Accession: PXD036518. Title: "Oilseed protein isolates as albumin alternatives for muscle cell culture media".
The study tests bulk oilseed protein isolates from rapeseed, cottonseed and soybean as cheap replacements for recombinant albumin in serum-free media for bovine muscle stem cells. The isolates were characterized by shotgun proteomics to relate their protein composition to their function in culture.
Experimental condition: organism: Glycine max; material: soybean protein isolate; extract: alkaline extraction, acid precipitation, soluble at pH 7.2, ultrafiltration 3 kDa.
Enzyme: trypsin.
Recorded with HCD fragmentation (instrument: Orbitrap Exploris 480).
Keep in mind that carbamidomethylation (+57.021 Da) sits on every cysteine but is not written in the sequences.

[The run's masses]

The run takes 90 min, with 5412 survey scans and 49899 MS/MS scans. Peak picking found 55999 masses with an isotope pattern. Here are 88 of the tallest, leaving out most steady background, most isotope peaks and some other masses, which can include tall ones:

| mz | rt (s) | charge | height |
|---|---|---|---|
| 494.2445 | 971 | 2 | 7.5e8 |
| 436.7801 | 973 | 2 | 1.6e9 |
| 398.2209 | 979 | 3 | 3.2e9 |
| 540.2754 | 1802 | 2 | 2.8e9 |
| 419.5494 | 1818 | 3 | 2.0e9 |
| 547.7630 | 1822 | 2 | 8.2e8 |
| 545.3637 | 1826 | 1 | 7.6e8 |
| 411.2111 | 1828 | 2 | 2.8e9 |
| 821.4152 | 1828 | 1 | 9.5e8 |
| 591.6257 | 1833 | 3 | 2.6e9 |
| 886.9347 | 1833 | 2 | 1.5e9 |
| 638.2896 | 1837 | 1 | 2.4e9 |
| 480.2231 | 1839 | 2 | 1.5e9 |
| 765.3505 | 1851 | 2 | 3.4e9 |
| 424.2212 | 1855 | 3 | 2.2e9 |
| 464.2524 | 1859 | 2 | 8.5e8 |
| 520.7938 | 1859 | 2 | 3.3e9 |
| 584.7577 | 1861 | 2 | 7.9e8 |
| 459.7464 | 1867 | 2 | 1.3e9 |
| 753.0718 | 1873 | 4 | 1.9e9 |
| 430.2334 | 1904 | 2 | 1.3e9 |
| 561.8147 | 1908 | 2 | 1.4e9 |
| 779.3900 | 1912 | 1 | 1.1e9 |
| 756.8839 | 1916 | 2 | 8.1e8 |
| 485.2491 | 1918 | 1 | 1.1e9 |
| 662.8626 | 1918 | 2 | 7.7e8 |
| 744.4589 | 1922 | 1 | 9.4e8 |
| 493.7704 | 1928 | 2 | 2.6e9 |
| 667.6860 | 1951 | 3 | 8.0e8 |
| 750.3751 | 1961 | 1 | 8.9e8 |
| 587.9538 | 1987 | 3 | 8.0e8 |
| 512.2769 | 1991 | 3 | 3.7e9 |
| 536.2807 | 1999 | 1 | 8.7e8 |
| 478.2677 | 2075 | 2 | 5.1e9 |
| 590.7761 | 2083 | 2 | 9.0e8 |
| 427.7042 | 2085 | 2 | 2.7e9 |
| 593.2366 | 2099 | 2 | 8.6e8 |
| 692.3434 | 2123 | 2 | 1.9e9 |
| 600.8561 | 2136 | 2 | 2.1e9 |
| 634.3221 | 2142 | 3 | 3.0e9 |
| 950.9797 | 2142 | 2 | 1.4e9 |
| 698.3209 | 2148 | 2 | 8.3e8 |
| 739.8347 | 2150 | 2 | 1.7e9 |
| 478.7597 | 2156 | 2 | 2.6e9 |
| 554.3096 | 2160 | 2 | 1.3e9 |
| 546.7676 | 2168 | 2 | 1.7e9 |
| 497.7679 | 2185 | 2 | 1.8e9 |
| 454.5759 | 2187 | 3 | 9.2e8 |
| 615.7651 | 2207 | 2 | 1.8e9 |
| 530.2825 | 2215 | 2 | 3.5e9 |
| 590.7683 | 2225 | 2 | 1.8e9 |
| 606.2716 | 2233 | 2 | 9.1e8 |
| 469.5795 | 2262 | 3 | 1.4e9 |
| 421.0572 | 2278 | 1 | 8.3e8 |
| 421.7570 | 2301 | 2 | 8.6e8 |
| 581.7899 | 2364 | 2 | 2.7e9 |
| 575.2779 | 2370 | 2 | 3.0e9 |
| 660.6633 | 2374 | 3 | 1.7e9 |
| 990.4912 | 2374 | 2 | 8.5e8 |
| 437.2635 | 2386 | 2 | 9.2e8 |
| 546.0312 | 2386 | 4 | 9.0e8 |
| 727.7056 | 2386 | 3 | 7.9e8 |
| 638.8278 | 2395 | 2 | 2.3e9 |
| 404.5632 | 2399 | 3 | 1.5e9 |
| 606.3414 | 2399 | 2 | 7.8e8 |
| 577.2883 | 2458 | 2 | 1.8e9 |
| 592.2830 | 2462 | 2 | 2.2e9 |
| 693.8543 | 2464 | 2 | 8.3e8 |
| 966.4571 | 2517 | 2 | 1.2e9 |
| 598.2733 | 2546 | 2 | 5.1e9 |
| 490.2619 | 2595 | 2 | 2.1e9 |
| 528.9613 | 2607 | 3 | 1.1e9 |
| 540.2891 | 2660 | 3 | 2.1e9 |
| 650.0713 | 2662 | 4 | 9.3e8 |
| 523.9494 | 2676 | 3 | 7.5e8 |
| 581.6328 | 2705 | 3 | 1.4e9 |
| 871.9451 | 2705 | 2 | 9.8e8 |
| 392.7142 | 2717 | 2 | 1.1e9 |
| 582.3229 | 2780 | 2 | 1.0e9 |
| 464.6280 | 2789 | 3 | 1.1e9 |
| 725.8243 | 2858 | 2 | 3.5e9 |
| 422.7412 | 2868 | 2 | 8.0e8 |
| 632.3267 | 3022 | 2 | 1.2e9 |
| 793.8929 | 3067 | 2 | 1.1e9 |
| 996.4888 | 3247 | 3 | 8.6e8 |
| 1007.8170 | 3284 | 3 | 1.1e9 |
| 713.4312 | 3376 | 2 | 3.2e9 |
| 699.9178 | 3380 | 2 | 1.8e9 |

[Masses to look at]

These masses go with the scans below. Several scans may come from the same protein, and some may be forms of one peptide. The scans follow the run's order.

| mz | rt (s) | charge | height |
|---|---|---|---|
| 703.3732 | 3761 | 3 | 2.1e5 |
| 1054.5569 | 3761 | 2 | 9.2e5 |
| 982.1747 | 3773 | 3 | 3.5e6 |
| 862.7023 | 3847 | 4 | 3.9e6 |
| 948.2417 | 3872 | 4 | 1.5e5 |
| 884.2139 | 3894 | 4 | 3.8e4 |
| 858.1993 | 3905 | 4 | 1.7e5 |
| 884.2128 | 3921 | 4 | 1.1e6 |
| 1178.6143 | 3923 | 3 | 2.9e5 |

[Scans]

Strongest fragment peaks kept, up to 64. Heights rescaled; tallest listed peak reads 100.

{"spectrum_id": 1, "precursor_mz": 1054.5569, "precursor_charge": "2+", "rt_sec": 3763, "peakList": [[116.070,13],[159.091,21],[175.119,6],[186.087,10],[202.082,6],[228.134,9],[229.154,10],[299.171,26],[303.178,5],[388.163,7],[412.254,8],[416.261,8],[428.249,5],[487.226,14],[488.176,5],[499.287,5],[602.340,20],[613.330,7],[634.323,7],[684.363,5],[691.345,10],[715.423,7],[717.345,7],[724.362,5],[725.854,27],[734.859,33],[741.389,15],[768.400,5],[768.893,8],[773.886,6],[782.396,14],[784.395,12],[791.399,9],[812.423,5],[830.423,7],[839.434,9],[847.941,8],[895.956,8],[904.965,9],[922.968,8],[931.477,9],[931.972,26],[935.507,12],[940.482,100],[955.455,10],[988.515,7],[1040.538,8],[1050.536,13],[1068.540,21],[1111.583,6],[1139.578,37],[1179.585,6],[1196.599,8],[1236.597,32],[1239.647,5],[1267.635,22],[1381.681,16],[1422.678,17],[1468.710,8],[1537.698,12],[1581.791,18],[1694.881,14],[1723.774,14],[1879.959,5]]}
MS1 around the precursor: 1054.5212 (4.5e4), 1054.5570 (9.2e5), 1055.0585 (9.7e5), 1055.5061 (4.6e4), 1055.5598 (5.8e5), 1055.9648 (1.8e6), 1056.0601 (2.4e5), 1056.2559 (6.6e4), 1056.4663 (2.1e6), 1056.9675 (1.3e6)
Call: TNDRPSIGNLAGANSLLNALP
Posterior probability: 0.99
From: Glycinin G2 (GY2, P04405) (or a close relative)
What each peak is: 116.070 = y1 | 186.087 = internal AN | 202.082 = internal NS | 228.134 = internal NL | 229.154 = y2 | 299.171 = internal NLA | 412.254 = internal LLNA | 428.249 = internal NSLL | 487.226 = b4 | 634.323 = b13²⁺ | 691.345 = b14²⁺ | 725.854 = b15-H2O²⁺ | 734.859 = b15²⁺ | 782.396 = b16-H2O²⁺ | 784.395 = b7 | 791.399 = b16²⁺ | 839.434 = b17-NH3²⁺ | 847.941 = b17²⁺ | 895.956 = b18-H2O²⁺ | 904.965 = b18²⁺ | 931.477 = b19-H2O²⁺ | 931.972 = b19-NH3²⁺ | 940.482 = b19²⁺ | 955.455 = b9 | 988.515 = b20-NH3²⁺ | 1050.536 = b10-H2O | 1068.540 = b10 | 1111.583 = a11 | 1139.578 = b11 | 1196.599 = b12 | 1239.647 = a13 | 1267.635 = b13 | 1381.681 = b14 | 1468.710 = b15 | 1581.791 = b16 | 1694.881 = b17 | 1879.959 = b19

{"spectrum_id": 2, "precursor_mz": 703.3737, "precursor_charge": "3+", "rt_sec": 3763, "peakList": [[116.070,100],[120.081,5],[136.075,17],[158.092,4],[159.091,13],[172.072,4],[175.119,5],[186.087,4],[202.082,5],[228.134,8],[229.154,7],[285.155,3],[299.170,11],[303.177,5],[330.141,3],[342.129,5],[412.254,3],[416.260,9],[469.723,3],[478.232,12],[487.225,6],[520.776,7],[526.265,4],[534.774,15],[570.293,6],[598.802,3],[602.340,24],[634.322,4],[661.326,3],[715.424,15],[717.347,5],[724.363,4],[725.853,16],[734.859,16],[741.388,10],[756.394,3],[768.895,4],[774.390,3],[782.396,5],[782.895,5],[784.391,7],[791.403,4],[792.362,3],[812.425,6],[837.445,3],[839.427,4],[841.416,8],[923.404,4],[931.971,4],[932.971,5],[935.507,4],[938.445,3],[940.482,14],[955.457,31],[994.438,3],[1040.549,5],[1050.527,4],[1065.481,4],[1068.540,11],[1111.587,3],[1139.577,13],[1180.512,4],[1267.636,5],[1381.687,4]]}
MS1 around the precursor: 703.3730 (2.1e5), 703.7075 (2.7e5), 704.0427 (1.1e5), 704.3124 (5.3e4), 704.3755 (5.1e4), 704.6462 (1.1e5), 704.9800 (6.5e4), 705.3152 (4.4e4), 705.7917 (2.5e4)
Same neutral mass as scan 1, at another charge and at about the same time. The peaks in common include scan 1's b13, b13²⁺, b14, b15²⁺, b16²⁺, b19²⁺, y1 and y2.
Call: TNDRPSIGNLAGANSLLNALP
Posterior probability: 0.99
From: Glycinin G2 (GY2, P04405) (or a close relative)
What each peak is: 116.070 = y1 | 158.092 = internal AN-CO | 172.072 = internal GN | 186.087 = internal AN | 202.082 = internal NS | 228.134 = internal NL | 229.154 = y2 | 285.155 = internal IGN | 299.170 = internal NLA | 330.141 = internal GANS | 412.254 = internal LLNA | 469.723 = b9-NH3²⁺ | 478.232 = b9²⁺ | 487.225 = b4 | 526.265 = b10-NH3²⁺ | 534.774 = b10²⁺ | 570.293 = b11²⁺ | 598.802 = b12²⁺ | 634.322 = b13²⁺ | 725.853 = b15-H2O²⁺ | 734.859 = b15²⁺ | 756.394 = a7 | 782.396 = b16-H2O²⁺ | 782.895 = b16-H2O²⁺ isotope | 784.391 = b7 | 791.403 = b16²⁺ | 839.427 = b17-NH3²⁺ | 841.416 = b8 | 931.971 = b19-NH3²⁺ | 940.482 = b19²⁺ | 955.457 = b9 | 1040.549 = a10 | 1050.527 = b10-H2O | 1068.540 = b10 | 1111.587 = a11 | 1139.577 = b11 | 1267.636 = b13 | 1381.687 = b14

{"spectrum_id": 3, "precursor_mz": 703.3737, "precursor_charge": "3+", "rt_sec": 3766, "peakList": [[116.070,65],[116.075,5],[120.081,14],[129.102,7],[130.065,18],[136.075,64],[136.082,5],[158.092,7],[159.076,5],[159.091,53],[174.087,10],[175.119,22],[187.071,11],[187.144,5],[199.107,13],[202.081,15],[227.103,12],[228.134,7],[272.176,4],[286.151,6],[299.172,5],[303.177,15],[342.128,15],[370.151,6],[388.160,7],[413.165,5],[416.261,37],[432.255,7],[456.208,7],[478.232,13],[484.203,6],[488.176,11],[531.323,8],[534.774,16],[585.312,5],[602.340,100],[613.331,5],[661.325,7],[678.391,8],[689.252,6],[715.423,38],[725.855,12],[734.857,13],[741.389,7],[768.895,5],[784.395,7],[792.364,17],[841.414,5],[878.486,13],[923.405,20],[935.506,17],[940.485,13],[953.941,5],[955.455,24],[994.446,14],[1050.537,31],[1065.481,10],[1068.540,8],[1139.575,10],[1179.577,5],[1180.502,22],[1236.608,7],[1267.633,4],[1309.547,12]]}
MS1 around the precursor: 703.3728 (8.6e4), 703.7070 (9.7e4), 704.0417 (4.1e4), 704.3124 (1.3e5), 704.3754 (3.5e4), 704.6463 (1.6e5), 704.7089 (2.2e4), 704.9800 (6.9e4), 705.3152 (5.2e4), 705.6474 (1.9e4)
Same precursor as scan 2 and at about the same time. Recurring here: scan 2's b9²⁺, b10, b10²⁺, b11, b13, b15²⁺, b19²⁺ and y1.
Call: TNDRPSIGNLAGANSLLNALP
Posterior probability: 0.90
From: Glycinin G2 (GY2, P04405) (or a close relative)
What each peak is: 116.070 = y1 | 299.172 = internal NLA | 478.232 = b9²⁺ | 534.774 = b10²⁺ | 725.855 = b15-H2O²⁺ | 734.857 = b15²⁺ | 784.395 = b7 | 841.414 = b8 | 940.485 = b19²⁺ | 955.455 = b9 | 1050.537 = b10-H2O | 1068.540 = b10 | 1139.575 = b11 | 1179.577 = b12-NH3 | 1267.633 = b13

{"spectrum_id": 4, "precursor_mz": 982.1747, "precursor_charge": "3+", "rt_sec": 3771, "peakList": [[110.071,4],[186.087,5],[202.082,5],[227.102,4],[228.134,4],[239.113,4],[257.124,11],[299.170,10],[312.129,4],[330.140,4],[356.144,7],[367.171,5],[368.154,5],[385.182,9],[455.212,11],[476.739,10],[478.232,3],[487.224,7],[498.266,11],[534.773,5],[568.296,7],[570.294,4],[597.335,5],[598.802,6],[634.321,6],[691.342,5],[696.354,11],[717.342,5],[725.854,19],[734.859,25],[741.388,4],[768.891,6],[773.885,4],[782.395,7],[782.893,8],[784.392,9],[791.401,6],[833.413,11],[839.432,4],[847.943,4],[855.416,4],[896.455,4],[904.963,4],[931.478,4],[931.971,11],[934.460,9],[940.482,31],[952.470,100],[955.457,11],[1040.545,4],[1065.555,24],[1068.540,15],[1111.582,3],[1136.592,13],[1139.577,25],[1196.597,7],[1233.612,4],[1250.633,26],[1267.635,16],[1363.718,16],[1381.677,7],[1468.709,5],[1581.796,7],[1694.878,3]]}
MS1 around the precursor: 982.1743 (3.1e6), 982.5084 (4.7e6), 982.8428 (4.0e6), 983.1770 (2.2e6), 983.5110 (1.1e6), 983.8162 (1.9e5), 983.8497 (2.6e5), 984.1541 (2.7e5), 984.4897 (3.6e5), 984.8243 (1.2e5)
Relative to scan 2, this peptide measures about 836.40 Da heavier. The peaks in common include scan 2's b11²⁺, b12²⁺, b13, b13²⁺, b14, b15²⁺, b16²⁺ and b19²⁺. Moved by the same mass: scan 2's y1 to 952.470 (y8 here), y2 to 1065.555 (y9 here).
Call: TNDRPSIGNLAGANSLLNALPEEVIQHT
Posterior probability: 0.99
From: Glycinin G2 (GY2, P04405)
What each peak is: 110.071 = imm H | 186.087 = internal AN | 202.082 = internal NS | 227.102 = internal PE | 228.134 = internal NL | 239.113 = y2-H2O | 257.124 = y2 | 299.170 = y5²⁺ | 330.140 = internal GANS | 356.144 = internal PEE | 367.171 = y3-H2O | 368.154 = y3-NH3 | 385.182 = y3 | 455.212 = internal PEEV | 476.739 = y8²⁺ | 478.232 = b9²⁺ | 487.224 = b4 | 498.266 = y4 | 534.773 = b10²⁺ | 568.296 = internal PEEVI | 570.294 = b11²⁺ | 597.335 = y5 | 598.802 = b12²⁺ | 634.321 = b13²⁺ | 691.342 = b14²⁺ | 696.354 = internal PEEVIQ | 725.854 = b15-H2O²⁺ | 734.859 = b15²⁺ | 782.395 = b16-H2O²⁺ | 782.893 = b16-NH3²⁺ | 784.392 = b7 | 791.401 = b16²⁺ | 847.943 = b17²⁺ | 855.416 = y7 | 896.455 = b18-NH3²⁺ | 904.963 = b18²⁺ | 931.478 = b19-H2O²⁺ | 931.971 = b19-NH3²⁺ | 934.460 = y8-H2O | 940.482 = b19²⁺ | 952.470 = y8 | 955.457 = b9 | 1040.545 = a10 | 1065.555 = y9 | 1068.540 = b10 | 1111.582 = a11 | 1136.592 = y10 | 1139.577 = b11 | 1196.597 = b12 | 1233.612 = y11-NH3 | 1250.633 = y11 | 1267.635 = b13 | 1363.718 = y12 | 1381.677 = b14 | 1468.709 = b15 | 1581.796 = b16 | 1694.878 = b17

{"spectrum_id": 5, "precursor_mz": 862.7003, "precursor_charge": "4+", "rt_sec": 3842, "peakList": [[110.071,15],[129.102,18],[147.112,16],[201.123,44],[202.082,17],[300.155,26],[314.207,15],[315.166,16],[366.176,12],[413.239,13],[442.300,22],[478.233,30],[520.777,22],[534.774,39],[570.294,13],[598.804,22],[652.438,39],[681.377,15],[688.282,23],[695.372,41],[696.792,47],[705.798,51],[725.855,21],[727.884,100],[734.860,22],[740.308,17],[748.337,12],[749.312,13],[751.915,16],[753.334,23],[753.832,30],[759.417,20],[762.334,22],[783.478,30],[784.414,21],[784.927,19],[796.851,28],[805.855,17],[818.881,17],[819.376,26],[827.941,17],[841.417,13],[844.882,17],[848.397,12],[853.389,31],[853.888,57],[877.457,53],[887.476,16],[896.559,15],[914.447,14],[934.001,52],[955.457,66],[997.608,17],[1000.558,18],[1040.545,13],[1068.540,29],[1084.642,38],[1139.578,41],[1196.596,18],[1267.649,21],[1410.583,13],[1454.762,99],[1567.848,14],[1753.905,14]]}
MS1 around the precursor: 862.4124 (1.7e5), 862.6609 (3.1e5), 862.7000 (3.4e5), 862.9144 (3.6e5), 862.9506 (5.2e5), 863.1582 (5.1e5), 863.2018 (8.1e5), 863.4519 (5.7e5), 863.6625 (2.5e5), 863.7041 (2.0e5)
Against scan 4, this peptide measures about 503.27 Da heavier. Recurring here: scan 4's b10, b10²⁺, b11, b11²⁺, b12, b12²⁺, b13 and b15²⁺. Shifted by that mass: scan 4's y11 to 1753.905 (y15 here).
Call: TNDRPSIGNLAGANSLLN(+0.98)ALPEEVIQHTFNLK
Posterior probability: 0.85
From: Glycinin G2 (GY2, P04405)
What each peak is: 110.071 = imm H | 129.102 = y1-H2O | 147.112 = y1 | 201.123 = internal SI | 202.082 = internal NS | 300.155 = internal LN(+0.98)A | 314.207 = internal SLL | 315.166 = internal NSL | 413.239 = internal LLN(+0.98)A | 478.233 = b9²⁺ | 534.774 = b10²⁺ | 570.294 = b11²⁺ | 598.804 = b12²⁺ | 725.855 = b15-H2O²⁺ | 727.884 = y12²⁺ | 734.860 = b15²⁺ | 759.417 = y6 | 841.417 = b8 | 877.457 = y15²⁺ | 887.476 = y7 | 934.001 = y16²⁺ | 955.457 = b9 | 1000.558 = y8 | 1040.545 = a10 | 1068.540 = b10 | 1139.578 = b11 | 1196.596 = b12 | 1267.649 = b13 | 1454.762 = y12 | 1567.848 = y13 | 1753.905 = y15

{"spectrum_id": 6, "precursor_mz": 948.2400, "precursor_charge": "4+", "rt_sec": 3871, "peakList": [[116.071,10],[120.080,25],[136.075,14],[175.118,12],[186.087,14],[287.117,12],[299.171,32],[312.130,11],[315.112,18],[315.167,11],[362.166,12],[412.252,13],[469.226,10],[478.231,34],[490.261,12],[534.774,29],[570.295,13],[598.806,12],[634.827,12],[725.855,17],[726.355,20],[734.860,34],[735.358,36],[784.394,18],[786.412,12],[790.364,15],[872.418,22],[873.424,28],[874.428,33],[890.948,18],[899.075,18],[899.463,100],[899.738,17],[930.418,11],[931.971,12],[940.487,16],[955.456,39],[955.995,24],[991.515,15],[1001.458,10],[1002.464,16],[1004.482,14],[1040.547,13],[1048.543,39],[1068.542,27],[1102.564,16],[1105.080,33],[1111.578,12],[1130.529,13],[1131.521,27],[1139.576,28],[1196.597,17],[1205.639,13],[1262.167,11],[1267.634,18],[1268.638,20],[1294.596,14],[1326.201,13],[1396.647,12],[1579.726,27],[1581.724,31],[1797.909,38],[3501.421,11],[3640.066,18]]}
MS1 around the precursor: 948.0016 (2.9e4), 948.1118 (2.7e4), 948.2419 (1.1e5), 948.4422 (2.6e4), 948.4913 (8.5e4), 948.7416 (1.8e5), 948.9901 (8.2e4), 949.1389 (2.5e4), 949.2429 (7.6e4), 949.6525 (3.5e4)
Relative to scan 4, the neutral mass is about 845.43 Da heavier. Recurring here: that scan's b10²⁺, b11, b11²⁺, b12, b12²⁺, b13, b15²⁺ and b19²⁺. Moved by the same mass, divided by the ion's charge: that scan's y2 to 1102.564 (y9 here), y8 to 1797.909 (y15 here), y8²⁺ to 899.463 (y15²⁺ here).
Call: TNDRPSIGNLAGANSLLNALPEEVIQHTFNLKSQQ
Posterior probability: 0.99
From: Glycinin G2 (GY2, P04405)
What each peak is: 120.080 = imm F | 186.087 = internal AN | 299.171 = internal NLA | 315.167 = internal NSL | 362.166 = y3 | 412.252 = internal LLNA | 469.226 = b9-H2O²⁺ | 478.231 = b9²⁺ | 490.261 = y4 | 534.774 = b10²⁺ | 570.295 = b11²⁺ | 598.806 = b12²⁺ | 725.855 = b15-H2O²⁺ | 726.355 = b15-NH3²⁺ | 734.860 = b15²⁺ | 735.358 = b15²⁺ isotope | 784.394 = b7 | 786.412 = y13²⁺ | 890.948 = y15-NH3²⁺ | 899.463 = y15²⁺ | 931.971 = b19-NH3²⁺ | 940.487 = b19²⁺ | 955.456 = b9 | 955.995 = y16²⁺ | 991.515 = y17²⁺ | 1040.547 = y29³⁺ | 1048.543 = y18²⁺ | 1068.542 = b10 | 1102.564 = y9 | 1105.080 = y19²⁺ | 1111.578 = a11 | 1139.576 = b11 | 1196.597 = b12 | 1262.167 = y22²⁺ | 1267.634 = b13 | 1268.638 = b13 isotope | 1326.201 = y24²⁺ | 1797.909 = y15

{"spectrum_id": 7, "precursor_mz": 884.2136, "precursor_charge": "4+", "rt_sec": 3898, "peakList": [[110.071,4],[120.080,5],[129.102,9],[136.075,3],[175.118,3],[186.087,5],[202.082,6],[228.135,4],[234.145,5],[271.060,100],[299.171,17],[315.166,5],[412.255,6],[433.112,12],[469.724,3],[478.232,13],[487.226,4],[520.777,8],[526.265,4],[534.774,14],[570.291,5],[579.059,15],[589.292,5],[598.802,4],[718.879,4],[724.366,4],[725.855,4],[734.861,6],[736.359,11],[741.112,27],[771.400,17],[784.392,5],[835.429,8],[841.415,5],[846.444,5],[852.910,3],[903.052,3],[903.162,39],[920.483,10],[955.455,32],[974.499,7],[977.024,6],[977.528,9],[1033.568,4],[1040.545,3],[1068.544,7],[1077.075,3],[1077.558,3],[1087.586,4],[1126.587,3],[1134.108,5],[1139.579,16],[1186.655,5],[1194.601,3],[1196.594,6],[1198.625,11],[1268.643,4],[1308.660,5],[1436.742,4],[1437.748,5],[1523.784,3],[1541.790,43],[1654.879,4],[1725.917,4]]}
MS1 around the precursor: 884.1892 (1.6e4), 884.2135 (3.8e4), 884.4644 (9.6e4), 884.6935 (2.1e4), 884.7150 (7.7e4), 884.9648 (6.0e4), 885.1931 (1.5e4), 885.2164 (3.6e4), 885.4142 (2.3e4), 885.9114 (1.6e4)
Against scan 6, the neutral mass is about 256.11 Da lighter. Shared peaks include that scan's b9²⁺, b10, b10²⁺, b11, b11²⁺, b12, b12²⁺ and b15²⁺. Moved by the same mass, divided by the ion's charge: that scan's y9 to 846.444 (y7 here), y15 to 1541.790 (y13 here), y15²⁺ to 771.400 (y13²⁺ here), y18²⁺ to 920.483 (y16²⁺ here), y19²⁺ to 977.024 (y17²⁺ here).
Call: TNDRPSIGNLAGANSLLNALPEEVIQHTFNLKS
Posterior probability: 0.99
From: Glycinin G2 (GY2, P04405)
What each peak is: 110.071 = imm H | 120.080 = imm F | 186.087 = internal AN | 202.082 = internal NS | 228.135 = internal NL | 234.145 = y2 | 299.171 = internal NLA | 315.166 = internal NSL | 412.255 = internal LLNA | 469.724 = b9-NH3²⁺ | 478.232 = b9²⁺ | 487.226 = b4 | 526.265 = b10-NH3²⁺ | 534.774 = b10²⁺ | 570.291 = b11²⁺ | 598.802 = b12²⁺ | 725.855 = b15-H2O²⁺ | 734.861 = b15²⁺ | 771.400 = y13²⁺ | 784.392 = b7 | 841.415 = b8 | 846.444 = y7 | 920.483 = y16²⁺ | 955.455 = b9 | 974.499 = y8 | 977.024 = y17²⁺ | 977.528 = y17²⁺ isotope | 1033.568 = y18²⁺ | 1040.545 = a10 | 1068.544 = b10 | 1077.075 = y19²⁺ | 1087.586 = y9 | 1134.108 = y20²⁺ | 1139.579 = b11 | 1186.655 = y10 | 1196.594 = b12 | 1523.784 = y13-H2O | 1541.790 = y13 | 1654.879 = y14 | 1725.917 = y15

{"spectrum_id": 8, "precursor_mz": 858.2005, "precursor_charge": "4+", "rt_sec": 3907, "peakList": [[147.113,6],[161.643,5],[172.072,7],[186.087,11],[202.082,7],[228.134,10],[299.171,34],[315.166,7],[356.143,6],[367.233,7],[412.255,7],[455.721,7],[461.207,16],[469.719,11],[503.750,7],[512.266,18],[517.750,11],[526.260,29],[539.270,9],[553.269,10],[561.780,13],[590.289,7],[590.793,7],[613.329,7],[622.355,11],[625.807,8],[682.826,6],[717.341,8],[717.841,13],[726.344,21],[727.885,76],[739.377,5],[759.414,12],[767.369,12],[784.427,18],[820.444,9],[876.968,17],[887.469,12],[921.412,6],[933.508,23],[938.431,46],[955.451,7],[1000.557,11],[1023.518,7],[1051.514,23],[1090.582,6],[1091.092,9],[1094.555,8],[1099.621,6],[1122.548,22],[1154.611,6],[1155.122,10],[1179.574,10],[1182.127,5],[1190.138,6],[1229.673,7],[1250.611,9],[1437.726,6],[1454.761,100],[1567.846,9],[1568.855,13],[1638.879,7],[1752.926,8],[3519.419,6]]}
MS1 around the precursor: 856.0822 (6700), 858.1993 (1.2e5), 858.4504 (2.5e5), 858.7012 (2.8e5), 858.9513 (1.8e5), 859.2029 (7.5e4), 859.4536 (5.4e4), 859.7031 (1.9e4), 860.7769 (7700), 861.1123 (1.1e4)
Compared with scan 5, this peptide measures about 18.00 Da lighter. The peaks in common include that scan's y1, y6, y7, y8, y12, y12²⁺ and y13.
Call: TN(-17.03)DRPSIGNLAGANSLLNALPEEVIQHTFNLK
Posterior probability: 0.60
Close rivals: TNDRPSIGN(-17.03)LAGANSLLNALPEEVIQHTFNLK [0.05]
Localization is not certain.
From: Glycinin G2 (GY2, P04405), if the peptide is right
What each peak is (first sequence): 147.113 = y1 | 172.072 = internal GN | 186.087 = internal AN | 202.082 = internal NS | 228.134 = internal NL | 299.171 = internal NLA | 315.166 = internal NSL | 356.143 = internal PEE | 412.255 = internal LLNA | 461.207 = b9-NH3²⁺ | 469.719 = b9²⁺ | 517.750 = b10-NH3²⁺ | 526.260 = b10²⁺ | 553.269 = b11-NH3²⁺ | 561.780 = b11²⁺ | 590.289 = b12²⁺ | 590.793 = b12²⁺ isotope | 622.355 = y5 | 625.807 = b13²⁺ | 682.826 = b14²⁺ | 717.341 = b15-H2O²⁺ | 717.841 = b15-H2O²⁺ isotope | 726.344 = b15²⁺ | 727.885 = y12²⁺ | 739.377 = a7 | 759.414 = y6 | 767.369 = b7 | 784.427 = y13²⁺ | 876.968 = y15²⁺ | 887.469 = y7 | 921.412 = b9-NH3 | 933.508 = y16²⁺ | 938.431 = b9 | 1000.557 = y8 | 1023.518 = a10 | 1051.514 = b10 | 1090.582 = y19²⁺ | 1091.092 = y19²⁺ isotope | 1094.555 = a11 | 1099.621 = y9 | 1122.548 = b11 | 1154.611 = y21²⁺ | 1155.122 = y21²⁺ isotope | 1179.574 = b12 | 1190.138 = y22²⁺ | 1250.611 = b13 | 1437.726 = y12-NH3 | 1454.761 = y12 | 1567.846 = y13 | 1568.855 = y13 isotope | 1638.879 = y14 | 1752.926 = y15

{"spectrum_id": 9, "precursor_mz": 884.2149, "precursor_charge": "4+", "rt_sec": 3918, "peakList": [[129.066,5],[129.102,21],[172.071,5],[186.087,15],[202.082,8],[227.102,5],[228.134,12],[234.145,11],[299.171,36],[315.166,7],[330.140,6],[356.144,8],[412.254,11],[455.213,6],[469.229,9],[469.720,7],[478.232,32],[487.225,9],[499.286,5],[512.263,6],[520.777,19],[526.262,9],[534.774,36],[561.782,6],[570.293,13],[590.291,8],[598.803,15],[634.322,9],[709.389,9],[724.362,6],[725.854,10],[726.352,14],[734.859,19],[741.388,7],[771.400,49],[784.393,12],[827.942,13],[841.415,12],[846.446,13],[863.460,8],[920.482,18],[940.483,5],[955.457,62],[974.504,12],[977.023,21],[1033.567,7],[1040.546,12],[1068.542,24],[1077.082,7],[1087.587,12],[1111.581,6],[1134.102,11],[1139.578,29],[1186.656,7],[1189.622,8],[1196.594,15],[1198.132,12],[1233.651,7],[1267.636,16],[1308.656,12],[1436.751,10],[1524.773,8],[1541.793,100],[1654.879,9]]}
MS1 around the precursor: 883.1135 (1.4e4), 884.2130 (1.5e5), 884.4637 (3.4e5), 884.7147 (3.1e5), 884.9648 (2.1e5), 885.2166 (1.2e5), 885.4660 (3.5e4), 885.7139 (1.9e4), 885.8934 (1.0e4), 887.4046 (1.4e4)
Same precursor as scan 7 and at about the same time. Shared peaks include that scan's y13, y13²⁺, y14, y16²⁺, y17²⁺, y18²⁺, y19²⁺ and y20²⁺.
Call: TNDRPSIGNLAGANSLLNALPEEVIQHTFNLKS
Posterior probability: 0.99
From: Glycinin G2 (GY2, P04405)
What each peak is: 129.066 = internal AG | 172.071 = internal GN | 186.087 = internal AN | 202.082 = internal NS | 227.102 = internal PE | 228.134 = internal NL | 234.145 = y2 | 299.171 = internal NLA | 315.166 = internal NSL | 330.140 = internal GANS | 356.144 = internal PEE | 412.254 = internal LLNA | 455.213 = internal PEEV | 469.229 = b9-H2O²⁺ | 469.720 = b9-NH3²⁺ | 478.232 = b9²⁺ | 487.225 = b4 | 526.262 = b10-NH3²⁺ | 534.774 = b10²⁺ | 561.782 = b11-NH3²⁺ | 570.293 = b11²⁺ | 590.291 = b12-NH3²⁺ | 598.803 = b12²⁺ | 634.322 = b13²⁺ | 709.389 = y6 | 725.854 = b15-H2O²⁺ | 726.352 = b15-NH3²⁺ | 734.859 = b15²⁺ | 771.400 = y13²⁺ | 784.393 = b7 | 827.942 = y14²⁺ | 841.415 = b8 | 846.446 = y7 | 863.460 = y15²⁺ | 920.482 = y16²⁺ | 940.483 = b19²⁺ | 955.457 = b9 | 974.504 = y8 | 977.023 = y17²⁺ | 1033.567 = y18²⁺ | 1040.546 = a10 | 1068.542 = b10 | 1077.082 = y19²⁺ | 1087.587 = y9 | 1111.581 = a11 | 1134.102 = y20²⁺ | 1139.578 = b11 | 1186.656 = y10 | 1189.622 = y22-NH3²⁺ | 1196.594 = b12 | 1198.132 = y22²⁺ | 1233.651 = y23²⁺ | 1267.636 = b13 | 1524.773 = y13-NH3 | 1541.793 = y13 | 1654.879 = y14

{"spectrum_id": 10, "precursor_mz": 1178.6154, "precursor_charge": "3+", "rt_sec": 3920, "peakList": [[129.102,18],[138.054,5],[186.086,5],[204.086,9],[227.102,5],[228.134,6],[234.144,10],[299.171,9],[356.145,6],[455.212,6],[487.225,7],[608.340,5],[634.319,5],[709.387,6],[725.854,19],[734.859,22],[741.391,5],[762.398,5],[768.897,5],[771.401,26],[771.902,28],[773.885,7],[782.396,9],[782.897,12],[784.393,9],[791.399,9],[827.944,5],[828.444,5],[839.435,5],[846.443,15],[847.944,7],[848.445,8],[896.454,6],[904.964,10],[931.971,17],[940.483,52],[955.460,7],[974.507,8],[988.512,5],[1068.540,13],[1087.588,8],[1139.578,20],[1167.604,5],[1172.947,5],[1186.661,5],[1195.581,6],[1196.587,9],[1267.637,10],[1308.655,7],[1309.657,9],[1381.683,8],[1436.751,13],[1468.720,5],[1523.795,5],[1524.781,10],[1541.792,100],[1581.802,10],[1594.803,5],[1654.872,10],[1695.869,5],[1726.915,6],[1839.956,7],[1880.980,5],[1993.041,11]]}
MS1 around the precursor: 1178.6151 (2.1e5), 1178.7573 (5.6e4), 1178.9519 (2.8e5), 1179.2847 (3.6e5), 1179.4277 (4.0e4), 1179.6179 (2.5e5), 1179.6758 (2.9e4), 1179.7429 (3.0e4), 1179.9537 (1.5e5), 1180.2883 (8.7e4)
The same neutral mass as scan 7, at another charge and at about the same time. The peaks in common include that scan's y2, y7, y8, y9, y10, y13, y13²⁺ and y14.
Call: TNDRPSIGNLAGANSLLNALPEEVIQHTFNLKS
Posterior probability: 0.99
From: Glycinin G2 (GY2, P04405)
What each peak is: 186.086 = internal AN | 227.102 = internal PE | 228.134 = internal NL | 234.144 = y2 | 299.171 = internal NLA | 356.145 = internal PEE | 455.212 = internal PEEV | 487.225 = b4 | 608.340 = y5 | 634.319 = b13²⁺ | 709.387 = y6 | 725.854 = b15-H2O²⁺ | 734.859 = b15²⁺ | 762.398 = y13-H2O²⁺ | 771.401 = y13²⁺ | 771.902 = y13²⁺ isotope | 782.396 = b16-H2O²⁺ | 782.897 = b16-H2O²⁺ isotope | 784.393 = b7 | 791.399 = b16²⁺ | 827.944 = y14²⁺ | 828.444 = y14²⁺ isotope | 839.435 = b17-NH3²⁺ | 846.443 = y7 | 847.944 = b17²⁺ | 848.445 = b17²⁺ isotope | 896.454 = b18-NH3²⁺ | 904.964 = b18²⁺ | 931.971 = b19-NH3²⁺ | 940.483 = b19²⁺ | 955.460 = b9 | 974.507 = y8 | 988.512 = b20-NH3²⁺ | 1068.540 = b10 | 1087.588 = y9 | 1139.578 = b11 | 1172.947 = parent-NH3³⁺ | 1186.661 = y10 | 1267.637 = b13 | 1381.683 = b14 | 1468.720 = b15 | 1523.795 = y13-H2O | 1541.792 = y13 | 1581.802 = b16 | 1654.872 = y14 | 1839.956 = y16 | 1993.041 = b20

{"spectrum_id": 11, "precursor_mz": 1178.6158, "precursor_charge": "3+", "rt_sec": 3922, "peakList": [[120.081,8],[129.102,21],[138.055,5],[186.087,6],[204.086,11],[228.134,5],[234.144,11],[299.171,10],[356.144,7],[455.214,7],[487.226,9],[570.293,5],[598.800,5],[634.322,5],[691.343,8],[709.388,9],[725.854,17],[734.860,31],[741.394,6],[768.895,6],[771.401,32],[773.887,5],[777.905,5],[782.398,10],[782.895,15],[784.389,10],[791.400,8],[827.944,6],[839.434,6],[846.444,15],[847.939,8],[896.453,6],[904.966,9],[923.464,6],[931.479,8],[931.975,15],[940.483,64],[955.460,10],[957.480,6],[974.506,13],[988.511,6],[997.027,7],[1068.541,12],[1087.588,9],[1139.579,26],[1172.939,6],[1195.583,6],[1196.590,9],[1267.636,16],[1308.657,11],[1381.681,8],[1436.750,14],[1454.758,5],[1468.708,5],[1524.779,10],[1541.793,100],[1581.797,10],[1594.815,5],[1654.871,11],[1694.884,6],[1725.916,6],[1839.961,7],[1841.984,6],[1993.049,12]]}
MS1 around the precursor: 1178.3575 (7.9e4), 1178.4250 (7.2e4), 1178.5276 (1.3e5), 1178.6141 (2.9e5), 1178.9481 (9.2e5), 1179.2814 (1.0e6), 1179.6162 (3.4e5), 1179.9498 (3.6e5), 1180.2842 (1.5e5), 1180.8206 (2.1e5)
Same neutral mass as scan 7, in a different charge state and at about the same time. Recurring here: that scan's y2, y7, y8, y9, y13, y13²⁺, y14 and y15.
Call: TNDRPSIGNLAGANSLLNALPEEVIQHTFNLKS
Posterior probability: 0.99
From: Glycinin G2 (GY2, P04405)
What each peak is: 120.081 = imm F | 186.087 = internal AN | 228.134 = internal NL | 234.144 = y2 | 299.171 = internal NLA | 356.144 = internal PEE | 455.214 = internal PEEV | 487.226 = b4 | 570.293 = b11²⁺ | 598.800 = b12²⁺ | 634.322 = b13²⁺ | 691.343 = b14²⁺ | 709.388 = y6 | 725.854 = b15-H2O²⁺ | 734.860 = b15²⁺ | 771.401 = y13²⁺ | 782.398 = b16-H2O²⁺ | 782.895 = b16-NH3²⁺ | 784.389 = b7 | 791.400 = b16²⁺ | 827.944 = y14²⁺ | 839.434 = b17-NH3²⁺ | 846.444 = y7 | 847.939 = b17²⁺ | 896.453 = b18-NH3²⁺ | 904.966 = b18²⁺ | 931.479 = b19-H2O²⁺ | 931.975 = b19-NH3²⁺ | 940.483 = b19²⁺ | 955.460 = b9 | 957.480 = y8-NH3 | 974.506 = y8 | 988.511 = b20-NH3²⁺ | 997.027 = b20²⁺ | 1068.541 = b10 | 1087.588 = y9 | 1139.579 = b11 | 1172.939 = parent-NH3³⁺ | 1196.590 = b12 | 1267.636 = b13 | 1381.681 = b14 | 1454.758 = b28-H2O²⁺ | 1468.708 = b15 | 1524.779 = y13-NH3 | 1541.793 = y13 | 1581.797 = b16 | 1654.871 = y14 | 1694.884 = b17 | 1725.916 = y15 | 1839.961 = y16 | 1993.049 = b20

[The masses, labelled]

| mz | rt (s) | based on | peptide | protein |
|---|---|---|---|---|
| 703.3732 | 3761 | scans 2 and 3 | TNDRPSIGNLAGANSLLNALP | GY2 (or a close relative) |
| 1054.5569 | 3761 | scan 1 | TNDRPSIGNLAGANSLLNALP | GY2 (or a close relative) |
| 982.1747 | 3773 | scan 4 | TNDRPSIGNLAGANSLLNALPEEVIQHT | GY2 |
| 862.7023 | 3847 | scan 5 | TNDRPSIGNLAGANSLLN(+0.98)ALPEEVIQHTFNLK | GY2 |
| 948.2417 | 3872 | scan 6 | TNDRPSIGNLAGANSLLNALPEEVIQHTFNLKSQQ | GY2 |
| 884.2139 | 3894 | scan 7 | TNDRPSIGNLAGANSLLNALPEEVIQHTFNLKS | GY2 |
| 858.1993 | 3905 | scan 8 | TN(-17.03)DRPSIGNLAGANSLLNALPEEVIQHTFNLK (uncertain) | GY2, if the peptide is right |
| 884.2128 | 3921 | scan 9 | TNDRPSIGNLAGANSLLNALPEEVIQHTFNLKS | GY2 |
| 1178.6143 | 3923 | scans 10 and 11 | TNDRPSIGNLAGANSLLNALPEEVIQHTFNLKS | GY2 |

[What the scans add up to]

- Scans 1, 2, 3, 4, 5, 6, 7, 9, 10 and 11: 5 peptides of Glycinin G2 (GY2, P04405). These scans cover residues 426-460 of its 485 residues. 1 of the peptides could also come from a close relative. Scan 8 may belong here too.